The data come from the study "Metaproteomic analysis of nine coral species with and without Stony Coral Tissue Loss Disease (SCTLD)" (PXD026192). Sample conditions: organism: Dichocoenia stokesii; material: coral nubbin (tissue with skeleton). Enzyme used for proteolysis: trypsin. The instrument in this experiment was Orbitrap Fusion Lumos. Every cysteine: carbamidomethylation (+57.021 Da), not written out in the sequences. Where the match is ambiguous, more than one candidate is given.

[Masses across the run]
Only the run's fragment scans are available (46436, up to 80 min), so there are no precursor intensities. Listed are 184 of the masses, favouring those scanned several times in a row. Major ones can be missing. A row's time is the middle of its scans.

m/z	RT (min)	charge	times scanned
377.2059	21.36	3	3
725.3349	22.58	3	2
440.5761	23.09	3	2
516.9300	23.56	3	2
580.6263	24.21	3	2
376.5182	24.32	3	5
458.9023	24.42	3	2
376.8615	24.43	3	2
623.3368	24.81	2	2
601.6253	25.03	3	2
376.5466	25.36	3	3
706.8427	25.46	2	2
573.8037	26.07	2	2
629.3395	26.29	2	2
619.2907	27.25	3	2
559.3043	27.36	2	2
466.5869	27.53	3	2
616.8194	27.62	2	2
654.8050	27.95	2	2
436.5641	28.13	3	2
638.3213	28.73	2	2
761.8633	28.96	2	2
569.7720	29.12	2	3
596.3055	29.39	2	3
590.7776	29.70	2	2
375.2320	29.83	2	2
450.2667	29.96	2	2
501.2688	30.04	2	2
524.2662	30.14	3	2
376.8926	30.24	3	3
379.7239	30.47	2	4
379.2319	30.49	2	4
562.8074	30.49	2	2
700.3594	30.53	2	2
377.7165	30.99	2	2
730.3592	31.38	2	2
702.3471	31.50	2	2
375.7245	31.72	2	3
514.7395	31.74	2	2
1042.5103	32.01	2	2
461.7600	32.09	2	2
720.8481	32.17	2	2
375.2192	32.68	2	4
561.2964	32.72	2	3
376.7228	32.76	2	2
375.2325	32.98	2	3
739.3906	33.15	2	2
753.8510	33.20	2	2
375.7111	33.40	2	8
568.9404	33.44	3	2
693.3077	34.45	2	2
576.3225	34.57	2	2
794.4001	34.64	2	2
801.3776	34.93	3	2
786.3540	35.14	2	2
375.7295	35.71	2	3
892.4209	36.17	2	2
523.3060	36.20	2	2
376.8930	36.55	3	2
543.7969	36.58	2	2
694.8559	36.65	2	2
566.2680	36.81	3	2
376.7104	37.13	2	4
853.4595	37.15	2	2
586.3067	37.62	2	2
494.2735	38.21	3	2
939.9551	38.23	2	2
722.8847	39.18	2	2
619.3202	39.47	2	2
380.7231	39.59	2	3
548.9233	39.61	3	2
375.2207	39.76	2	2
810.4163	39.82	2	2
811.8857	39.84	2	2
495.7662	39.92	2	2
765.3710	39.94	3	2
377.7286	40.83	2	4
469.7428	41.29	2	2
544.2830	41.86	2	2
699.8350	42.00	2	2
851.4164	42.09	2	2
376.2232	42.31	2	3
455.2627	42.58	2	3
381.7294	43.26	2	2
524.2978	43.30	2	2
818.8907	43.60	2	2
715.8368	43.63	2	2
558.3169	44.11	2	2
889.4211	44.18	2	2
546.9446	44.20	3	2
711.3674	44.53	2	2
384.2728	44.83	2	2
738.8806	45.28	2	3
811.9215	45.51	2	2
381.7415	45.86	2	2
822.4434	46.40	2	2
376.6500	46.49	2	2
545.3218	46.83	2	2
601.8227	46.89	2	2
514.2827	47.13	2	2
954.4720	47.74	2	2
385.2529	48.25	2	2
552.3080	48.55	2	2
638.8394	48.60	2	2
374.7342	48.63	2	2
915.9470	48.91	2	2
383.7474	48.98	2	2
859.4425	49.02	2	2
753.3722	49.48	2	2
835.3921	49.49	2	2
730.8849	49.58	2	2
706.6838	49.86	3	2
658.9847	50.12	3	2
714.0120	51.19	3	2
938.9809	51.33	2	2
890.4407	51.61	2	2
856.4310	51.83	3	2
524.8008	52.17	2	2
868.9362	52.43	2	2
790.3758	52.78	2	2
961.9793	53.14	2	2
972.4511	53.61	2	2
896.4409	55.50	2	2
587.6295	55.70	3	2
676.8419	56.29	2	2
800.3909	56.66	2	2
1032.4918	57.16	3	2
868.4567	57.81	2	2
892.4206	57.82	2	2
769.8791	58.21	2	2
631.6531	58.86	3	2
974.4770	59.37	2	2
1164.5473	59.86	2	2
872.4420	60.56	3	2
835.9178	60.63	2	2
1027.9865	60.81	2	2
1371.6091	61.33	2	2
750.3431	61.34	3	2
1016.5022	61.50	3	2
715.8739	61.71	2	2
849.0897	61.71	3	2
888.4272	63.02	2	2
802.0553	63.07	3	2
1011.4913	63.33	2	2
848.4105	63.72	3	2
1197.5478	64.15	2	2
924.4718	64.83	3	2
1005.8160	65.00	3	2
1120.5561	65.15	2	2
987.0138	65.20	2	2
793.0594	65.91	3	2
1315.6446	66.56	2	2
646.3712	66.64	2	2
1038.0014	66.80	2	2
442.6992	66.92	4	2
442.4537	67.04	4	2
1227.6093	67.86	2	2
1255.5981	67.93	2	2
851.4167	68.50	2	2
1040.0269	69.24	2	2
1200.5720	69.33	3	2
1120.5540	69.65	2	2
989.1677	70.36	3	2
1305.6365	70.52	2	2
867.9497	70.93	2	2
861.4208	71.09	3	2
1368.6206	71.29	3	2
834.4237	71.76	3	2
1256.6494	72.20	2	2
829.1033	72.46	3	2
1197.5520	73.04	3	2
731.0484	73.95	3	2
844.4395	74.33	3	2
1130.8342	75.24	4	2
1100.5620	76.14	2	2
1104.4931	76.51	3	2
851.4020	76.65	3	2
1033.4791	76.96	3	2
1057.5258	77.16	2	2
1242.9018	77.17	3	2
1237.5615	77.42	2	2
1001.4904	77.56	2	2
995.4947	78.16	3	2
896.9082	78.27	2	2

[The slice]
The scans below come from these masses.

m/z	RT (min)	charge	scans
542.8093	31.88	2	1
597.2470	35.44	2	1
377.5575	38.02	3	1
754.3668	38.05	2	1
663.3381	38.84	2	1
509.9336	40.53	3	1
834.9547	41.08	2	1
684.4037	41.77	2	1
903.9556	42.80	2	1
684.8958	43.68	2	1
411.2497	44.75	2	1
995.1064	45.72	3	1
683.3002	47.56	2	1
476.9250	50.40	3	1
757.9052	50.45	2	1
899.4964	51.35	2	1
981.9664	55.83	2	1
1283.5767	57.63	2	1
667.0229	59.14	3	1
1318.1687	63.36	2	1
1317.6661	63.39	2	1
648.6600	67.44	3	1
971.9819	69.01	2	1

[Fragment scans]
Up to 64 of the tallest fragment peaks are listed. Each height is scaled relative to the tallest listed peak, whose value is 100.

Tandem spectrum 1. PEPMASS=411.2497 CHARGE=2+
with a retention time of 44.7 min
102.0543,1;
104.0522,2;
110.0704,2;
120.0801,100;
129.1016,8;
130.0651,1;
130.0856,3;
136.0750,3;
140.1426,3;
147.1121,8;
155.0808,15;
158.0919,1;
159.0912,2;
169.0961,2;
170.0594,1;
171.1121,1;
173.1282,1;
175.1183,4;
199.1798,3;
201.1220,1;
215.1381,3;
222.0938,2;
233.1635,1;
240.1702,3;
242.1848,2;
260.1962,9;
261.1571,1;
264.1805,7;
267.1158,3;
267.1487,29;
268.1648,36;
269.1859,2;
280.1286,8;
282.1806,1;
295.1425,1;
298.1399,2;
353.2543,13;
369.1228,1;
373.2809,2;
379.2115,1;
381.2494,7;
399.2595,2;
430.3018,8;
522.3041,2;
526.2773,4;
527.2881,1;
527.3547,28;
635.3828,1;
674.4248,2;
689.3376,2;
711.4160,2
Best candidate: FFPGLIK
How sure: 99%
Assigned peaks:
147.1121	y1+
260.1962	y2+
373.2809	y3+
430.3018	y4+
527.3547	y5+
264.1805	y5++
674.4248	y6+
295.1425	b2+
129.1016	y1-H2O+
130.0856	y1-NH3+
242.1848	y2-H2O+
267.1487	a2+
155.0808	internal PG
171.1121	internal GL
268.1648	internal PGL
381.2494	internal PGLI
120.0801	imm. F

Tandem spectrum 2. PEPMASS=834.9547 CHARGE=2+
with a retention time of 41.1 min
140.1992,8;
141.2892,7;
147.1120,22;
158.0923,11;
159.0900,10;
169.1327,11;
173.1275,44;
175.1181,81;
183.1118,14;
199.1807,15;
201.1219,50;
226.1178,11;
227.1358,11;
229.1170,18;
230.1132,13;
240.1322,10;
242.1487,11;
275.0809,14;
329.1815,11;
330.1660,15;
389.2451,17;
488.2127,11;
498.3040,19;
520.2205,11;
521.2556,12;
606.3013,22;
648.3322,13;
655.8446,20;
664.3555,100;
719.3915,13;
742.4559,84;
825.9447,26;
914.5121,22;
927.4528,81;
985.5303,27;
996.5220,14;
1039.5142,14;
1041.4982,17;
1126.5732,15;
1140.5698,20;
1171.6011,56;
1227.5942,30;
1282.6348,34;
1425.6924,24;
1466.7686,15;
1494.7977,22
Best candidate: ILDRGEAGDNLGALVR
How sure: 99%
Assigned peaks:
175.1181	y1+
742.4559	y7+
914.5121	y9+
985.5303	y10+
1171.6011	y12+
664.3555	y13++
498.3040	b4+
927.4528	b9+
1041.4982	b10+
521.2556	b10++
606.3013	b12++
1282.6348	b13+
1494.7977	b15+
158.0923	y1-NH3+
655.8446	y13-NH3++
1425.6924	y14-NH3+
199.1807	a2+
825.9447	p-H2O++
201.1219	internal LD-CO
229.1170	internal LD
242.1487	internal LGA

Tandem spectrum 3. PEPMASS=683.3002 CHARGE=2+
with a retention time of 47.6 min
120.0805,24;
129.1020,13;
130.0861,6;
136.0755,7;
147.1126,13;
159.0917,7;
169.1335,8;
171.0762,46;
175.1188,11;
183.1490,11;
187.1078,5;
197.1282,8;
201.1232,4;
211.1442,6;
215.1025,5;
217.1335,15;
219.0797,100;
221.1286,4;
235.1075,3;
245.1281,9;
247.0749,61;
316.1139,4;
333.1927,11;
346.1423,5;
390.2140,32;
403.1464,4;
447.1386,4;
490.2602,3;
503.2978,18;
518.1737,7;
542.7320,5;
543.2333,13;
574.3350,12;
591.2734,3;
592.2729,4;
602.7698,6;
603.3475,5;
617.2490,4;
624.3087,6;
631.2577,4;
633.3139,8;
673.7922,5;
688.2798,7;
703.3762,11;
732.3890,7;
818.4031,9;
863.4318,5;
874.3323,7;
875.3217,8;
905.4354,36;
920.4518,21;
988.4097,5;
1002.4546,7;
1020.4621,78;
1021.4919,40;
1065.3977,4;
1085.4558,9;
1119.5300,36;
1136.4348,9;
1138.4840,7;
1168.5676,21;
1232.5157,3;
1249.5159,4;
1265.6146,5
Best candidate: DMVDSDEALGWK
How sure: 90%
Assigned peaks:
147.1126	y1+
333.1927	y2+
390.2140	y3+
503.2978	y4+
574.3350	y5+
703.3762	y6+
818.4031	y7+
905.4354	y8+
1020.4621	y9+
1119.5300	y10+
247.0749	b2+
346.1423	b3+
129.1020	y1-H2O+
130.0861	y1-NH3+
1002.4546	y9-H2O+
219.0797	a2+
187.1078	internal VD-CO
215.1025	internal VD
316.1139	internal DEA
403.1464	internal SDEA
447.1386	internal DSDE
159.0917	imm. W

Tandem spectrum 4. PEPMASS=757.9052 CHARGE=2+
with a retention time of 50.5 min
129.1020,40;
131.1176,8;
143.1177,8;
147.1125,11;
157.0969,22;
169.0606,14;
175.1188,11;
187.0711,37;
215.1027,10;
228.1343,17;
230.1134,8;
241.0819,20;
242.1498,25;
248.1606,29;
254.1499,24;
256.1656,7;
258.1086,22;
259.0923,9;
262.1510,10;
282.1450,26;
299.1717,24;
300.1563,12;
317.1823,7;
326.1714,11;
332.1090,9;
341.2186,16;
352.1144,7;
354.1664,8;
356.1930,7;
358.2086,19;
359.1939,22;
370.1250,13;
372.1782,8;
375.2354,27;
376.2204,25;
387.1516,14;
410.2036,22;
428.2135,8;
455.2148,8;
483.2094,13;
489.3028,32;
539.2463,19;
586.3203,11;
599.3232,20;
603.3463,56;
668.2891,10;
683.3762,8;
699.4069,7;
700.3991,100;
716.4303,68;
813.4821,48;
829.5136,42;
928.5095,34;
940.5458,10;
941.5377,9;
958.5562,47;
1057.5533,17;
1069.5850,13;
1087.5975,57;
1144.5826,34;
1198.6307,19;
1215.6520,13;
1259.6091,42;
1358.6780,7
Best candidate: EGLQEEILNLQTK
How sure: 99%
Assigned peaks:
147.1125	y1+
248.1606	y2+
376.2204	y3+
489.3028	y4+
603.3463	y5+
716.4303	y6+
829.5136	y7+
958.5562	y8+
1087.5975	y9+
1215.6520	y10+
187.0711	b2+
300.1563	b3+
428.2135	b4+
129.1020	y1-H2O+
358.2086	y3-H2O+
359.1939	y3-NH3+
586.3203	y5-NH3+
699.4069	y6-NH3+
940.5458	y8-H2O+
941.5377	y8-NH3+
1069.5850	y9-H2O+
1198.6307	y10-NH3+
599.3232	y10-H2O++
169.0606	b2-H2O+
282.1450	b3-H2O+
410.2036	b4-H2O+
539.2463	b5-H2O+
668.2891	b6-H2O+
228.1343	internal LN
230.1134	internal QT
241.0819	internal EE-H2O
242.1498	internal LQ
258.1086	internal QE
259.0923	internal EE
299.1717	internal GLQ
341.2186	internal ILN
354.1664	internal EEI-H2O
356.1930	internal NLQ
372.1782	internal EEI
387.1516	internal QEE

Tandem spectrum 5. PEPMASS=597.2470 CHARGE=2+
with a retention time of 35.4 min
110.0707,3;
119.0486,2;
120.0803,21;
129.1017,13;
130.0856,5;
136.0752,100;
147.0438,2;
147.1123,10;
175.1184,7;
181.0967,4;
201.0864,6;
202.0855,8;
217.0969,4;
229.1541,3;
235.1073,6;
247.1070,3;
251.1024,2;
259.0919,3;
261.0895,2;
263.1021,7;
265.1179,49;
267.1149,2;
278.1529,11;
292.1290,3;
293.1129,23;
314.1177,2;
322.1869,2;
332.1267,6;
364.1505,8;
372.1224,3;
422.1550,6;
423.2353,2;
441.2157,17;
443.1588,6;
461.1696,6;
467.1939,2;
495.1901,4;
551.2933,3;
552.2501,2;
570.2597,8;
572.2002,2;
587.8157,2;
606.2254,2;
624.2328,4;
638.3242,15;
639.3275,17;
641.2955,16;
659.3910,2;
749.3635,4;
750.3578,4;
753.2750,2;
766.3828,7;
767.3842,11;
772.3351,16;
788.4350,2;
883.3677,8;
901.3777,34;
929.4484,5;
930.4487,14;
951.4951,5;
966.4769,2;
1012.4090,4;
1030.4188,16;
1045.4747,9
Best candidate: YEEMAEYMK
How sure: 99%
Assigned peaks:
147.1123	y1+
278.1529	y2+
441.2157	y3+
570.2597	y4+
641.2955	y5+
772.3351	y6+
901.3777	y7+
1030.4188	y8+
293.1129	b2+
422.1550	b3+
624.2328	b5+
753.2750	b6+
129.1017	y1-H2O+
130.0856	y1-NH3+
552.2501	y4-H2O+
883.3677	y7-H2O+
1012.4090	y8-H2O+
606.2254	b5-H2O+
265.1179	a2+
201.0864	internal AE
259.0919	internal EE
261.0895	internal EM
314.1177	internal EMA-H2O
332.1267	internal EMA
364.1505	internal AEY
461.1696	internal EEMA
495.1901	internal MAEY
136.0752	imm. Y

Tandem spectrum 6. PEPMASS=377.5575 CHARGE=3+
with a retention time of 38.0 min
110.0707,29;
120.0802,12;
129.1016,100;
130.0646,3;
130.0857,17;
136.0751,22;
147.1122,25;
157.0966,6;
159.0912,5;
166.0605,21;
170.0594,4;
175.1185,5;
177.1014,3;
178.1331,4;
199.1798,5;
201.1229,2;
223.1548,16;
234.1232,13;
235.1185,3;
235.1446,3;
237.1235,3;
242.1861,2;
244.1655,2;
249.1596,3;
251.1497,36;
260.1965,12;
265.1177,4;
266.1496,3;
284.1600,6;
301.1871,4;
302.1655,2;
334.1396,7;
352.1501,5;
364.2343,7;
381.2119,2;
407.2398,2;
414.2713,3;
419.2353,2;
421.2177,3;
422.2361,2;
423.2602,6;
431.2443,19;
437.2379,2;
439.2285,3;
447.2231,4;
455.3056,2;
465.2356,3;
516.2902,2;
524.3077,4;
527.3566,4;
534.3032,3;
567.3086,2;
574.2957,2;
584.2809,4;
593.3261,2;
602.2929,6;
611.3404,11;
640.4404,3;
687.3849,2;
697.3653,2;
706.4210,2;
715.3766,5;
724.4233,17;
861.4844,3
Best candidate: GVIHLSTYLK
How sure: 99%
Assigned peaks:
147.1122	y1+
260.1965	y2+
423.2602	y3+
524.3077	y4+
611.3404	y5+
724.4233	y6+
861.4844	y7+
431.2443	y7++
157.0966	b2+
407.2398	b4+
130.0857	y1-NH3+
593.3261	y5-H2O+
422.2361	y7-H2O++
129.1016	a2+
242.1861	a3+
201.1229	internal LS
223.1548	internal IH-CO
237.1235	internal TY-CO
251.1497	internal IH
265.1177	internal TY
334.1396	internal STY-H2O
352.1501	internal STY
364.2343	internal IHL
439.2285	internal HLST
465.2356	internal LSTY
110.0707	imm. H
136.0751	imm. Y

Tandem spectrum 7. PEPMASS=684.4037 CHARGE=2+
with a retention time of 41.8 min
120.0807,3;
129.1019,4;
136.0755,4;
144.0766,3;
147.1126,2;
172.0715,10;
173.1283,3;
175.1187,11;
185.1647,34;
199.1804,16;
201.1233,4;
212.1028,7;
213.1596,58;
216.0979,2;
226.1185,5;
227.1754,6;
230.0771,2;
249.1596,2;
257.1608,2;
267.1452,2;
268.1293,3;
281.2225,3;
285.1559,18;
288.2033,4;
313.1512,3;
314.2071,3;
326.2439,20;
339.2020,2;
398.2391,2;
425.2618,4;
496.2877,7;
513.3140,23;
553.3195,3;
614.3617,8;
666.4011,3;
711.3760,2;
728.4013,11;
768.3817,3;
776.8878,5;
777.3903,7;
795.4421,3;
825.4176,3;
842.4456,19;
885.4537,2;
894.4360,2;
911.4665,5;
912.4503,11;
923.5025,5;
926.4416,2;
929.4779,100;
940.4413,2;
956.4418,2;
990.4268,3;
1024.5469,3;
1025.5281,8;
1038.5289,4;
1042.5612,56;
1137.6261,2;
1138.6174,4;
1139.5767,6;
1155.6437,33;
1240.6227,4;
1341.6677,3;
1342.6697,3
Best candidate: LVIISNNTPQLR
How sure: 99%
Assigned peaks:
175.1187	y1+
288.2033	y2+
513.3140	y4+
614.3617	y5+
728.4013	y6+
842.4456	y7+
929.4779	y8+
1042.5612	y9+
1155.6437	y10+
213.1596	b2+
326.2439	b3+
496.2877	y4-NH3+
711.3760	y6-NH3+
825.4176	y7-NH3+
911.4665	y8-H2O+
912.4503	y8-NH3+
1024.5469	y9-H2O+
1025.5281	y9-NH3+
1137.6261	y10-H2O+
1138.6174	y10-NH3+
185.1647	a2+
173.1283	internal IS-CO
199.1804	internal II-CO
201.1233	internal IS
216.0979	internal NT
226.1185	internal PQ
227.1754	internal II
313.1512	internal NTP
314.2071	internal IIS
339.2020	internal PQL
Probably co-isolated: NGLLVPNTTTDQELQHIR [z=3] - b2+ 172.0715, b3+ 285.1559, b4+ 398.2391, y3+ 425.2618, y4+ 553.3195, y5+ 666.4011, y6+ 795.4421, y7+ 923.5025, y8+ 1038.5289, y9+ 1139.5767, y10+ 1240.6227, y11+ 1341.6677

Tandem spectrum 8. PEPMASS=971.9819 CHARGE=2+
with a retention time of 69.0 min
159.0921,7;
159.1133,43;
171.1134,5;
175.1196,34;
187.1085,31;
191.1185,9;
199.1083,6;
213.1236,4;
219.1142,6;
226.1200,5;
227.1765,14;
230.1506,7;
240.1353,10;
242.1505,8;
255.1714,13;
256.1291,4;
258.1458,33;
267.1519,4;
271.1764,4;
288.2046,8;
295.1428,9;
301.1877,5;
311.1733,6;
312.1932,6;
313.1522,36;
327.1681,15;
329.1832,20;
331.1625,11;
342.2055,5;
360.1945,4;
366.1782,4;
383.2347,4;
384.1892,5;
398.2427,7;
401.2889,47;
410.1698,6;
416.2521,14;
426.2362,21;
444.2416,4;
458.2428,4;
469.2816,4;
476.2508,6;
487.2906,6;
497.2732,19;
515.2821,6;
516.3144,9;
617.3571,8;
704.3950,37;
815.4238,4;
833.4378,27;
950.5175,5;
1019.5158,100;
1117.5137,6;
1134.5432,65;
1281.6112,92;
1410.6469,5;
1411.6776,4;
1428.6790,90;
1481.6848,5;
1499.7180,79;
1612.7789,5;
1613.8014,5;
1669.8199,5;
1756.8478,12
Best candidate: no peptide assigned

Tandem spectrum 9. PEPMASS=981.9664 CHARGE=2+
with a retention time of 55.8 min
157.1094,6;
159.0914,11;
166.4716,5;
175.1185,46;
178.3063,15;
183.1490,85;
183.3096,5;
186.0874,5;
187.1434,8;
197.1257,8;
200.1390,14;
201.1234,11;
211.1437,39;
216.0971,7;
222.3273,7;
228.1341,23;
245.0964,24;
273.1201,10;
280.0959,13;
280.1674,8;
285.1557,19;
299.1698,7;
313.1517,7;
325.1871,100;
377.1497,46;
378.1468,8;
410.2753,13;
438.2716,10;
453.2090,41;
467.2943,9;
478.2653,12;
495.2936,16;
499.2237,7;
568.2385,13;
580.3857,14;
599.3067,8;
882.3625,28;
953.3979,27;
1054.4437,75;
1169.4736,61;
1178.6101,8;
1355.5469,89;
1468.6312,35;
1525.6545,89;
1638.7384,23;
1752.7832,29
Best candidate: PINLGLWDTAGQEDYDR
How sure: 99%
Assigned peaks:
175.1185	y1+
453.2090	y3+
568.2385	y4+
882.3625	y7+
953.3979	y8+
1054.4437	y9+
1169.4736	y10+
1355.5469	y11+
1468.6312	y12+
1525.6545	y13+
1638.7384	y14+
1752.7832	y15+
211.1437	b2+
325.1871	b3+
438.2716	b4+
495.2936	b5+
157.1094	y1-H2O+
273.1201	y2-NH3+
478.2653	b5-NH3+
183.1490	a2+
410.2753	a4+
467.2943	a5+
186.0874	internal GQ
200.1390	internal IN-CO
228.1341	internal IN
285.1557	internal NLG
159.0914	imm. W

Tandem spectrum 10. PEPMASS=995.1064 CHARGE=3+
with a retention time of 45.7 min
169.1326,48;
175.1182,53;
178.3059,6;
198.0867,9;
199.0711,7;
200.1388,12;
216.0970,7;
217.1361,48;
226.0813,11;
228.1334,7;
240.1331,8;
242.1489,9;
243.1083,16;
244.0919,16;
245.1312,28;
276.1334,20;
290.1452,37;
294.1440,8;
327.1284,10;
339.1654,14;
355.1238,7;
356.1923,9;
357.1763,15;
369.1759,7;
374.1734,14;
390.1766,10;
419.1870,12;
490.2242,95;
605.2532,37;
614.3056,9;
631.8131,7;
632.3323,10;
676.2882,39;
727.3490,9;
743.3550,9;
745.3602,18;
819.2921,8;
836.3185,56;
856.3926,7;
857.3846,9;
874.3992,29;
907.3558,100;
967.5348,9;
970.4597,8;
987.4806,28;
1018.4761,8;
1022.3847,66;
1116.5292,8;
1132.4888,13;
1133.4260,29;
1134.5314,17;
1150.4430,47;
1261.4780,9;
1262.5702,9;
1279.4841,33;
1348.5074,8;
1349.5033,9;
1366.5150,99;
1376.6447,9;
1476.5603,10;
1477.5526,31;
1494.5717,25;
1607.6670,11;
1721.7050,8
Best candidate: LMEEKNELFQNLQSEQDACADAEDR
How sure: 99%
Assigned peaks:
175.1182	y1+
290.1452	y2+
419.1870	y3+
490.2242	y4+
605.2532	y5+
676.2882	y6+
836.3185	y7+
907.3558	y8+
1022.3847	y9+
1150.4430	y10+
1279.4841	y11+
1366.5150	y12+
1494.5717	y13+
1607.6670	y14+
1721.7050	y15+
245.1312	b2+
374.1734	b3+
745.3602	b6+
874.3992	b7+
987.4806	b8+
631.8131	b10++
1376.6447	b11+
819.2921	y7-NH3+
1133.4260	y10-NH3+
1261.4780	y11-H2O+
1348.5074	y12-H2O+
1349.5033	y12-NH3+
1476.5603	y13-H2O+
1477.5526	y13-NH3+
727.3490	b6-H2O+
856.3926	b7-H2O+
970.4597	b8-NH3+
1116.5292	b9-H2O+
217.1361	a2+
198.0867	internal QS-H2O
200.1388	internal NL-CO
216.0970	internal QS
226.0813	internal NE-H2O
228.1334	internal NL
242.1489	internal LQ
243.1083	internal QN
244.0919	internal NE
276.1334	internal FQ
339.1654	internal NEL-H2O
356.1923	internal QNL
357.1763	internal NEL
390.1766	internal FQN

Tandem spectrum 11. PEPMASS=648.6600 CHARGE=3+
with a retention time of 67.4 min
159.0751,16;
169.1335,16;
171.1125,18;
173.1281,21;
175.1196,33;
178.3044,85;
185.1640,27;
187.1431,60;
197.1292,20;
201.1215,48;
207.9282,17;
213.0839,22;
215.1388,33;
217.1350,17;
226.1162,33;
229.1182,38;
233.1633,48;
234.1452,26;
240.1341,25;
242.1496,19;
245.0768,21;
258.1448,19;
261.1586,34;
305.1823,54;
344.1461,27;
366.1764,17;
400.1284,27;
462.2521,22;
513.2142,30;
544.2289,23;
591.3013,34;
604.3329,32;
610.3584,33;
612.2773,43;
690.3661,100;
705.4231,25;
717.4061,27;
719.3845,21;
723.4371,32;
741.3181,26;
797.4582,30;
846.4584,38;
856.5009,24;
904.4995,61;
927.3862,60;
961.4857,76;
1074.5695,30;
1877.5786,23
Best candidate: M(+15.99)HDIVEEGITIVEDISK
How sure: 98%
Assigned peaks:
234.1452	y2+
462.2521	y4+
591.3013	y5+
690.3661	y6+
904.4995	y8+
400.1284	b3+
513.2142	b4+
612.2773	b5+
741.3181	b6+
927.3862	b8+
344.1461	internal VED
366.1764	internal HDI

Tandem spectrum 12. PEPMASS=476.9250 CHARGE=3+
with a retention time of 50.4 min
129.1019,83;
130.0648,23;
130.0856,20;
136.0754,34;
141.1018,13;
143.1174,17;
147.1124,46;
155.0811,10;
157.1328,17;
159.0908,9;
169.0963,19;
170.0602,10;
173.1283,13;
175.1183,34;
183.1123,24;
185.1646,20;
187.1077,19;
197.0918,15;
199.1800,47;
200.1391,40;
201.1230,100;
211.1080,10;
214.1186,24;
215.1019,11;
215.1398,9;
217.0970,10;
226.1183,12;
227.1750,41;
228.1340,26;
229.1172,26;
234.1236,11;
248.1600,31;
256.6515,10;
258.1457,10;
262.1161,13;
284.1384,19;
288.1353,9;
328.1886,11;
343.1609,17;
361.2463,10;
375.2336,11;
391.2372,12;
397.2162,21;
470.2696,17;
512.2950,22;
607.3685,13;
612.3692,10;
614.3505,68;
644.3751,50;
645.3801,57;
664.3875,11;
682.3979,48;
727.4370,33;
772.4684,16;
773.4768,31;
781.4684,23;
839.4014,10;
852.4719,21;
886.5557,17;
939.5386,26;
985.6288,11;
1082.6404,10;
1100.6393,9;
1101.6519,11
Best candidate: DLNFSAVGIHLSR
How sure: 99%
Assigned peaks:
175.1183	y1+
375.2336	y3+
512.2950	y4+
256.6515	y4++
682.3979	y6+
781.4684	y7+
391.2372	y7++
939.5386	y9+
470.2696	y9++
229.1172	b2+
343.1609	b3+
607.3685	y5-H2O+
664.3875	y6-H2O+
211.1080	b2-H2O+
201.1230	a2+
228.1340	internal AVG
258.1457	internal SAV

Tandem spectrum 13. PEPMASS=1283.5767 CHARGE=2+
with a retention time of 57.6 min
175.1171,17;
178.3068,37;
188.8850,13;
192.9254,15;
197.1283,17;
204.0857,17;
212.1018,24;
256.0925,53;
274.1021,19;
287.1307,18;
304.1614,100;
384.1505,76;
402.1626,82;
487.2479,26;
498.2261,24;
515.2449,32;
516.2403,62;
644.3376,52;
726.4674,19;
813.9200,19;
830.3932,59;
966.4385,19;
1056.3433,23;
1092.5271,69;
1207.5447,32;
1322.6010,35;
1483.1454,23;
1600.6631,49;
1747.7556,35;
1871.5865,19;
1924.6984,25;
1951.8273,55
Best candidate: DGTQVVGFFYDDEYVGEKPDER isolated at M+1
How sure: 90%
Assigned peaks:
175.1171	y1+
304.1614	y2+
516.2403	y4+
644.3376	y5+
830.3932	y7+
1092.5271	y9+
274.1021	b3+
402.1626	b4+
287.1307	y2-NH3+
498.2261	y4-H2O+
256.0925	b3-H2O+
384.1505	b4-H2O+

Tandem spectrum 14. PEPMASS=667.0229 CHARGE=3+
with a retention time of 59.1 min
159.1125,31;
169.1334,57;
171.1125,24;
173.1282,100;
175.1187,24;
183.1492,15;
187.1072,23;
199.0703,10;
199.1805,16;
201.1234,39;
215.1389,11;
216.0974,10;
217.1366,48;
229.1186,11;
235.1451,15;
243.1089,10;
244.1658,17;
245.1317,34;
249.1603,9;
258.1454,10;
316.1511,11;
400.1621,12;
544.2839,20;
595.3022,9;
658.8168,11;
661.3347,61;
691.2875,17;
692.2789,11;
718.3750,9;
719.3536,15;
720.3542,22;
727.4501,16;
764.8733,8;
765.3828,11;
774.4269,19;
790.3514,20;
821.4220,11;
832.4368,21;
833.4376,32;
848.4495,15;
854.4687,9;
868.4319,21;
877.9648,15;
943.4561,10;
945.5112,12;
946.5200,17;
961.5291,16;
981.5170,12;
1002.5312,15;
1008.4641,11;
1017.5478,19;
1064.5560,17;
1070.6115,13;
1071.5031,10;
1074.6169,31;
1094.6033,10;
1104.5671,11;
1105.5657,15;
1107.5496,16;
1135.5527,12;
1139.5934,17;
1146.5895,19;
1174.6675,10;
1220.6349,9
Best candidate: LMLLNQFHDILPGSCIK
How sure: 90%
Assigned peaks:
661.3347	y6+
774.4269	y7+
1002.5312	y9+
1139.5934	y10+
764.8733	y13++
821.4220	y14++
877.9648	y15++
245.1317	b2+
217.1366	a2+

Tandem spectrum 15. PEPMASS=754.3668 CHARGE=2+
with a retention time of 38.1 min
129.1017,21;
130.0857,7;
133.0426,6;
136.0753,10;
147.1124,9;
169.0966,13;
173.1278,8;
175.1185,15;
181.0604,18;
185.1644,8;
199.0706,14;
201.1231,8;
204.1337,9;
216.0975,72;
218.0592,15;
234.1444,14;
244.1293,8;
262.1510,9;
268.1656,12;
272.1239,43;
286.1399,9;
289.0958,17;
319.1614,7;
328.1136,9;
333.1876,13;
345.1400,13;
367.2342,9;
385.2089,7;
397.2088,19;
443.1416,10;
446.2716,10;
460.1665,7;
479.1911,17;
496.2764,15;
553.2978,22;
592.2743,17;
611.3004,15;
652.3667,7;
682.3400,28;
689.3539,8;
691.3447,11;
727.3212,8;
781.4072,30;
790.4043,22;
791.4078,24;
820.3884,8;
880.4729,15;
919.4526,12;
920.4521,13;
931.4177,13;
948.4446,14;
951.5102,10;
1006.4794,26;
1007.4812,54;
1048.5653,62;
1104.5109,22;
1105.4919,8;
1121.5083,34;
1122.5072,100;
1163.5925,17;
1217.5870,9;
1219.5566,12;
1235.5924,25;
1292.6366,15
Best candidate: SQEDPAVVADVYSK
How sure: 99%
Assigned peaks:
147.1124	y1+
234.1444	y2+
397.2088	y3+
496.2764	y4+
611.3004	y5+
682.3400	y6+
781.4072	y7+
880.4729	y8+
951.5102	y9+
1048.5653	y10+
1163.5925	y11+
1292.6366	y12+
216.0975	b2+
345.1400	b3+
460.1665	b4+
727.3212	b7+
129.1017	y1-H2O+
130.0857	y1-NH3+
199.0706	b2-NH3+
328.1136	b3-NH3+
443.1416	b4-NH3+
268.1656	internal PAV
286.1399	internal VAD
367.2342	internal PAVV
385.2089	internal VVAD
553.2978	internal PAVVAD
136.0753	imm. Y

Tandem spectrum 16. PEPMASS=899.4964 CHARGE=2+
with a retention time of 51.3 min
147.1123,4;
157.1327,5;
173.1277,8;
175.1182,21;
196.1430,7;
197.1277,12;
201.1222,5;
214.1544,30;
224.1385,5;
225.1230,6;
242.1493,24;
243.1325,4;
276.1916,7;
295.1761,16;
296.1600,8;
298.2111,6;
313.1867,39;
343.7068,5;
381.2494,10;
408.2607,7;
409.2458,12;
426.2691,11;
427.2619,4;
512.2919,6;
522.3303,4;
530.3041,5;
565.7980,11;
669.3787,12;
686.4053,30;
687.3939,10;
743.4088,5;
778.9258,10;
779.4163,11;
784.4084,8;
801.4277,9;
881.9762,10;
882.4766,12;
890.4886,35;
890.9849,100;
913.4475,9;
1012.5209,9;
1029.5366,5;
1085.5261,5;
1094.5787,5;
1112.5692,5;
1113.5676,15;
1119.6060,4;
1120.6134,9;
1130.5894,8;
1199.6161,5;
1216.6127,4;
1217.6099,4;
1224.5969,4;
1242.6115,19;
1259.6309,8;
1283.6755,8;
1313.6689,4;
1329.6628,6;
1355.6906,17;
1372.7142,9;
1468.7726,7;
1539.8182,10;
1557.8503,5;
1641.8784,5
Best candidate: QIAILETVEDIQNRR
How sure: 99%
Assigned peaks:
175.1182	y1+
686.4053	y5+
801.4277	y6+
1029.5366	y8+
1130.5894	y9+
565.7980	y9++
1259.6309	y10+
1372.7142	y11+
743.4088	y12++
778.9258	y13++
242.1493	b2+
313.1867	b3+
426.2691	b4+
1112.5692	b10+
669.3787	y5-NH3+
784.4084	y6-NH3+
913.4475	y7-NH3+
1012.5209	y8-NH3+
1113.5676	y9-NH3+
1242.6115	y10-NH3+
1355.6906	y11-NH3+
1468.7726	y12-NH3+
1539.8182	y13-NH3+
224.1385	b2-H2O+
225.1230	b2-NH3+
295.1761	b3-H2O+
296.1600	b3-NH3+
408.2607	b4-H2O+
409.2458	b4-NH3+
522.3303	b5-NH3+
1094.5787	b10-H2O+
214.1544	a2+
890.4886	p-H2O++
890.9849	p-NH3++
173.1277	internal TV-CO
201.1222	internal TV
243.1325	internal LE
298.2111	internal IAI
512.2919	internal IQNR

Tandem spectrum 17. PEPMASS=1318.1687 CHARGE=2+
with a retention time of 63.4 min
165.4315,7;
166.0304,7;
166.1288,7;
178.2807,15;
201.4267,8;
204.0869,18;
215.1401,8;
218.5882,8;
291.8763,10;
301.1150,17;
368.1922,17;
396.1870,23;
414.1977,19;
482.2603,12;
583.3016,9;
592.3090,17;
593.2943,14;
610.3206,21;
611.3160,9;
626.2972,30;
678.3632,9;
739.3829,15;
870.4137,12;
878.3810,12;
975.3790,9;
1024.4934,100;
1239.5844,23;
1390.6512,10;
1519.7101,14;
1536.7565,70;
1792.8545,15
Best candidate: ENGLLTLTGAQPSLGGTPGMLGYGMAK isolated at M+1
How sure: 90%
Assigned peaks:
626.2972	y6+
739.3829	y7+
870.4137	y8+
1024.4934	y10+
1239.5844	y13+
1536.7565	y16+
1792.8545	y19+
301.1150	b3+
414.1977	b4+
1519.7101	y16-NH3+
396.1870	b4-H2O+
610.3206	b6-H2O+
215.1401	internal LT

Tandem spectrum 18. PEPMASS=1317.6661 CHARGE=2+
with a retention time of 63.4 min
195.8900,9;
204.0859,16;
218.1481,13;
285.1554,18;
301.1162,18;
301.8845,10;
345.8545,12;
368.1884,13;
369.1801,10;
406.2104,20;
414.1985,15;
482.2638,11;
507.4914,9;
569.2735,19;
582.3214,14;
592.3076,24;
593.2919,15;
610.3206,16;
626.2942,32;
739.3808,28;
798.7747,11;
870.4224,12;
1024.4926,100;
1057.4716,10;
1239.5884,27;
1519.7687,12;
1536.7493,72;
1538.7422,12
Best candidate: ENGLLTLTGAQPSLGGTPGMLGYGMAK
How sure: 90%
Assigned peaks:
218.1481	y2+
406.2104	y4+
569.2735	y5+
626.2942	y6+
739.3808	y7+
870.4224	y8+
1024.4926	y10+
1239.5884	y13+
1536.7493	y16+
301.1162	b3+
414.1985	b4+
610.3206	b6-H2O+
285.1554	internal NGL

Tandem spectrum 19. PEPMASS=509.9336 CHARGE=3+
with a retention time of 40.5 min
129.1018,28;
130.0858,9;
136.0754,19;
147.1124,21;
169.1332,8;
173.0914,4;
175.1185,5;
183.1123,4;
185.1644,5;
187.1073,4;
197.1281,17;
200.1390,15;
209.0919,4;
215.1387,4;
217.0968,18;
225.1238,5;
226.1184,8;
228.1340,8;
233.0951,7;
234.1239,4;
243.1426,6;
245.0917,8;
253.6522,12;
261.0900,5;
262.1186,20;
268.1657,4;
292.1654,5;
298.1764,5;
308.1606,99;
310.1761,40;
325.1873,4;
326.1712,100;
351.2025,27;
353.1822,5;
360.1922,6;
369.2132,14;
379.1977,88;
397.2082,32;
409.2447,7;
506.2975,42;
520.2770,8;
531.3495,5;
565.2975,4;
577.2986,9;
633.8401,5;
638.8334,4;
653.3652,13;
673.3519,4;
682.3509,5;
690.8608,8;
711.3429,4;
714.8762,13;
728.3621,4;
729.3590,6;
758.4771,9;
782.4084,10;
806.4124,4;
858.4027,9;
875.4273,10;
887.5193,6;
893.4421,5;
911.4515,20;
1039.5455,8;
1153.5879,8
Best candidate: unidentified

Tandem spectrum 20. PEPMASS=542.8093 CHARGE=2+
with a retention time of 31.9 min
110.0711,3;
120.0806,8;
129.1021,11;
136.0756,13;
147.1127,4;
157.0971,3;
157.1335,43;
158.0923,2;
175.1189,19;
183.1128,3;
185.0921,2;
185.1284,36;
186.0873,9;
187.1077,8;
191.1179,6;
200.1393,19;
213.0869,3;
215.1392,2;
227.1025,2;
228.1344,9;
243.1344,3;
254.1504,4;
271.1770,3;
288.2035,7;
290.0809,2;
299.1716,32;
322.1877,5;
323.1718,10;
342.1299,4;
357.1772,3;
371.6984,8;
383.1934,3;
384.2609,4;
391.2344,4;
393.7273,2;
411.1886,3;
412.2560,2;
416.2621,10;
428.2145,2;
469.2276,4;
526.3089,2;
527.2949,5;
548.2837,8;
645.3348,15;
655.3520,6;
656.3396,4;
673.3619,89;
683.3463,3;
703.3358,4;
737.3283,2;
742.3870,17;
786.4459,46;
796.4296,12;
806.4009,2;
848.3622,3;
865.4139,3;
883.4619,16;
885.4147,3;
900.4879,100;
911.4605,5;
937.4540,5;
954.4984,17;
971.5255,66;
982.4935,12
Best candidate: IANLEQQIR
How sure: 99%
Assigned peaks:
175.1189	y1+
288.2035	y2+
416.2621	y3+
673.3619	y5+
786.4459	y6+
393.7273	y6++
900.4879	y7+
971.5255	y8+
185.1284	b2+
299.1716	b3+
412.2560	b4+
158.0923	y1-NH3+
526.3089	y4-H2O+
527.2949	y4-NH3+
655.3520	y5-H2O+
656.3396	y5-NH3+
883.4619	y7-NH3+
954.4984	y8-NH3+
157.1335	a2+
271.1770	a3+
384.2609	a4+
186.0873	internal AN
200.1393	internal NL-CO
215.1392	internal LE-CO
228.1344	internal NL
243.1344	internal LE
357.1772	internal NLE
428.2145	internal ANLE

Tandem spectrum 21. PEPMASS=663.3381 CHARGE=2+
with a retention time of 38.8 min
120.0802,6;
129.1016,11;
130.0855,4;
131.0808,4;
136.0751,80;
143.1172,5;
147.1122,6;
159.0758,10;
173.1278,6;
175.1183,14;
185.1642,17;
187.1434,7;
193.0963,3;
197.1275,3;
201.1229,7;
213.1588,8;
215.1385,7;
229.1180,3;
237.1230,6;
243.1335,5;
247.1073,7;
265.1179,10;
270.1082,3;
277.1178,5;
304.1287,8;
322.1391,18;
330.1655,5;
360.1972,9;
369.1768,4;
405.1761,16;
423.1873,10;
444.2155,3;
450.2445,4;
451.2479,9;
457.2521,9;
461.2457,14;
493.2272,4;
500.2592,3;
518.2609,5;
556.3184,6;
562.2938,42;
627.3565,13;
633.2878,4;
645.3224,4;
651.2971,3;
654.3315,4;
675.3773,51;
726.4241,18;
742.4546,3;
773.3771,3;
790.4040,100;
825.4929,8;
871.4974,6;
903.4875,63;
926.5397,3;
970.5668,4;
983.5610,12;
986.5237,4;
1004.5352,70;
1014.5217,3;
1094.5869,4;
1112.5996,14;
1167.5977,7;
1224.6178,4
Best candidate: TGYTLDITTGQR
How sure: 99%
Assigned peaks:
175.1183	y1+
360.1972	y3+
461.2457	y4+
562.2938	y5+
675.3773	y6+
790.4040	y7+
903.4875	y8+
1004.5352	y9+
1167.5977	y10+
1224.6178	y11+
159.0758	b2+
322.1391	b3+
423.1873	b4+
651.2971	b6+
444.2155	y4-NH3+
773.3771	y7-NH3+
986.5237	y9-H2O+
304.1287	b3-H2O+
405.1761	b4-H2O+
518.2609	b5-H2O+
633.2878	b6-H2O+
131.0808	a2+
654.3315	p-H2O++
187.1434	internal TL-CO
197.1275	internal TL-H2O
201.1229	internal LD-CO
215.1385	internal TL
229.1180	internal LD
237.1230	internal YT-CO
247.1073	internal YT-H2O
265.1179	internal YT
330.1655	internal TLD
493.2272	internal YTLD
136.0751	imm. Y

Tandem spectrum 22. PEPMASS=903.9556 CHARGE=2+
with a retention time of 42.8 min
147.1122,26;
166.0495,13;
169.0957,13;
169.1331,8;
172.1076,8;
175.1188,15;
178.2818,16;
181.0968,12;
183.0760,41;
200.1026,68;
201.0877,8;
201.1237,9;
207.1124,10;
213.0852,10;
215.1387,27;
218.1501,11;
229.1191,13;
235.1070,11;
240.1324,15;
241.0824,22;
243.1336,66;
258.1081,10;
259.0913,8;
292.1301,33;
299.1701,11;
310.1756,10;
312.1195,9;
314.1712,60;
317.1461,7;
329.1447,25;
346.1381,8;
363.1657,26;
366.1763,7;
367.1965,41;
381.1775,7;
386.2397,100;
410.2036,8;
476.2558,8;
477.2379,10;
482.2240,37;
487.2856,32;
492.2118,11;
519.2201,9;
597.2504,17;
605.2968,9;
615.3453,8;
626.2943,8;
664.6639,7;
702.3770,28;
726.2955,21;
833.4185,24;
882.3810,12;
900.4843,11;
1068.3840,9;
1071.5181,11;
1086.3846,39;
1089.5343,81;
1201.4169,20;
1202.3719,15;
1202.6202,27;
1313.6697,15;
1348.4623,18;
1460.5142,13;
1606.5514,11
Best candidate: IEAYQLGQAMSQTPAAK
How sure: 99%
Assigned peaks:
147.1122	y1+
218.1501	y2+
386.2397	y4+
487.2856	y5+
615.3453	y6+
702.3770	y7+
833.4185	y8+
1089.5343	y11+
1202.6202	y12+
243.1336	b2+
314.1712	b3+
477.2379	b4+
605.2968	b5+
201.1237	y2-NH3+
1071.5181	y11-H2O+
215.1387	a2+
169.0957	internal PA
172.1076	internal QA-CO
183.0760	internal EA-H2O
200.1026	internal QA
201.0877	internal EA
207.1124	internal AY-CO
235.1070	internal AY
240.1324	internal PAA
292.1301	internal YQ
299.1701	internal QLG
317.1461	internal SQT
363.1657	internal AYQ
492.2118	internal EAYQ

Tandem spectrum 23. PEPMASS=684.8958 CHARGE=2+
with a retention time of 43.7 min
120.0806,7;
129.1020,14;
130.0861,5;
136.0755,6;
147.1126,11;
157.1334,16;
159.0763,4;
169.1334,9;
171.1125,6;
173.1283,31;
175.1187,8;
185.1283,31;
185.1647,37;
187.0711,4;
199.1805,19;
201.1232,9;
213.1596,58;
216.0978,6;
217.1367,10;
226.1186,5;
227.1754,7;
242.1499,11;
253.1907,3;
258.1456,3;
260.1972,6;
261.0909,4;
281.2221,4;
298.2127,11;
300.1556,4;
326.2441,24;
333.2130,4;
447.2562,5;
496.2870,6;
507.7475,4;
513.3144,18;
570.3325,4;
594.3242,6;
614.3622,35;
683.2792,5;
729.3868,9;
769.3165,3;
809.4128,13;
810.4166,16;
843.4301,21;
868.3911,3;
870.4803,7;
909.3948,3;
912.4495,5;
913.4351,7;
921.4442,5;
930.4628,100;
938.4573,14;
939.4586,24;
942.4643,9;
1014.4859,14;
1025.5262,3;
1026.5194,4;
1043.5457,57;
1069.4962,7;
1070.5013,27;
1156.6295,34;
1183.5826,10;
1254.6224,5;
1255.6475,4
Relative to scan 7, this peptide measures about 0.98 Da heavier. The peaks in common include scan 7's b2+, b3+, y1+, y4+ and y5+. Moved by the same mass: scan 7's y6+ to 729.3868, y7+ to 843.4301, y8+ to 930.4628, y9+ to 1043.5457, y10+ to 1156.6295.
Best candidate: LVIISNN(+0.98)TPQLR
How sure: 99%
Assigned peaks:
175.1187	y1+
513.3144	y4+
614.3622	y5+
729.3868	y6+
843.4301	y7+
930.4628	y8+
1043.5457	y9+
1156.6295	y10+
213.1596	b2+
326.2441	b3+
496.2870	y4-NH3+
912.4495	y8-H2O+
913.4351	y8-NH3+
1026.5194	y9-NH3+
185.1647	a2+
173.1283	internal IS-CO
199.1805	internal II-CO
201.1232	internal IS
226.1186	internal PQ
227.1754	internal II
242.1499	internal QL

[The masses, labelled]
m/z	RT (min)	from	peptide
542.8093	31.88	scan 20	IANLEQQIR
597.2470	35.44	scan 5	YEEMAEYMK
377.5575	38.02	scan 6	GVIHLSTYLK
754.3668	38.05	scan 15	SQEDPAVVADVYSK
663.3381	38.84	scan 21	TGYTLDITTGQR
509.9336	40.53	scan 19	not assigned
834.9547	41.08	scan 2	ILDRGEAGDNLGALVR
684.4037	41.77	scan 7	LVIISNNTPQLR
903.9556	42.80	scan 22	IEAYQLGQAMSQTPAAK
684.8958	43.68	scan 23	LVIISNN(+0.98)TPQLR
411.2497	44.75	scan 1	FFPGLIK
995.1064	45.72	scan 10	LMEEKNELFQNLQSEQDACADAEDR
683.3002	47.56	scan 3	DMVDSDEALGWK
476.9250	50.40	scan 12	DLNFSAVGIHLSR
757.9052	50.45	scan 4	EGLQEEILNLQTK
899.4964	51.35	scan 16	QIAILETVEDIQNRR
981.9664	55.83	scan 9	PINLGLWDTAGQEDYDR
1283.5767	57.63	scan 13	DGTQVVGFFYDDEYVGEKPDER isolated at M+1
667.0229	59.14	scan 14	LMLLNQFHDILPGSCIK
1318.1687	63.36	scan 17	ENGLLTLTGAQPSLGGTPGMLGYGMAK isolated at M+1
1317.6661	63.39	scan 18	ENGLLTLTGAQPSLGGTPGMLGYGMAK
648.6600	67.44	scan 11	M(+15.99)HDIVEEGITIVEDISK
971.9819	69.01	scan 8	not assigned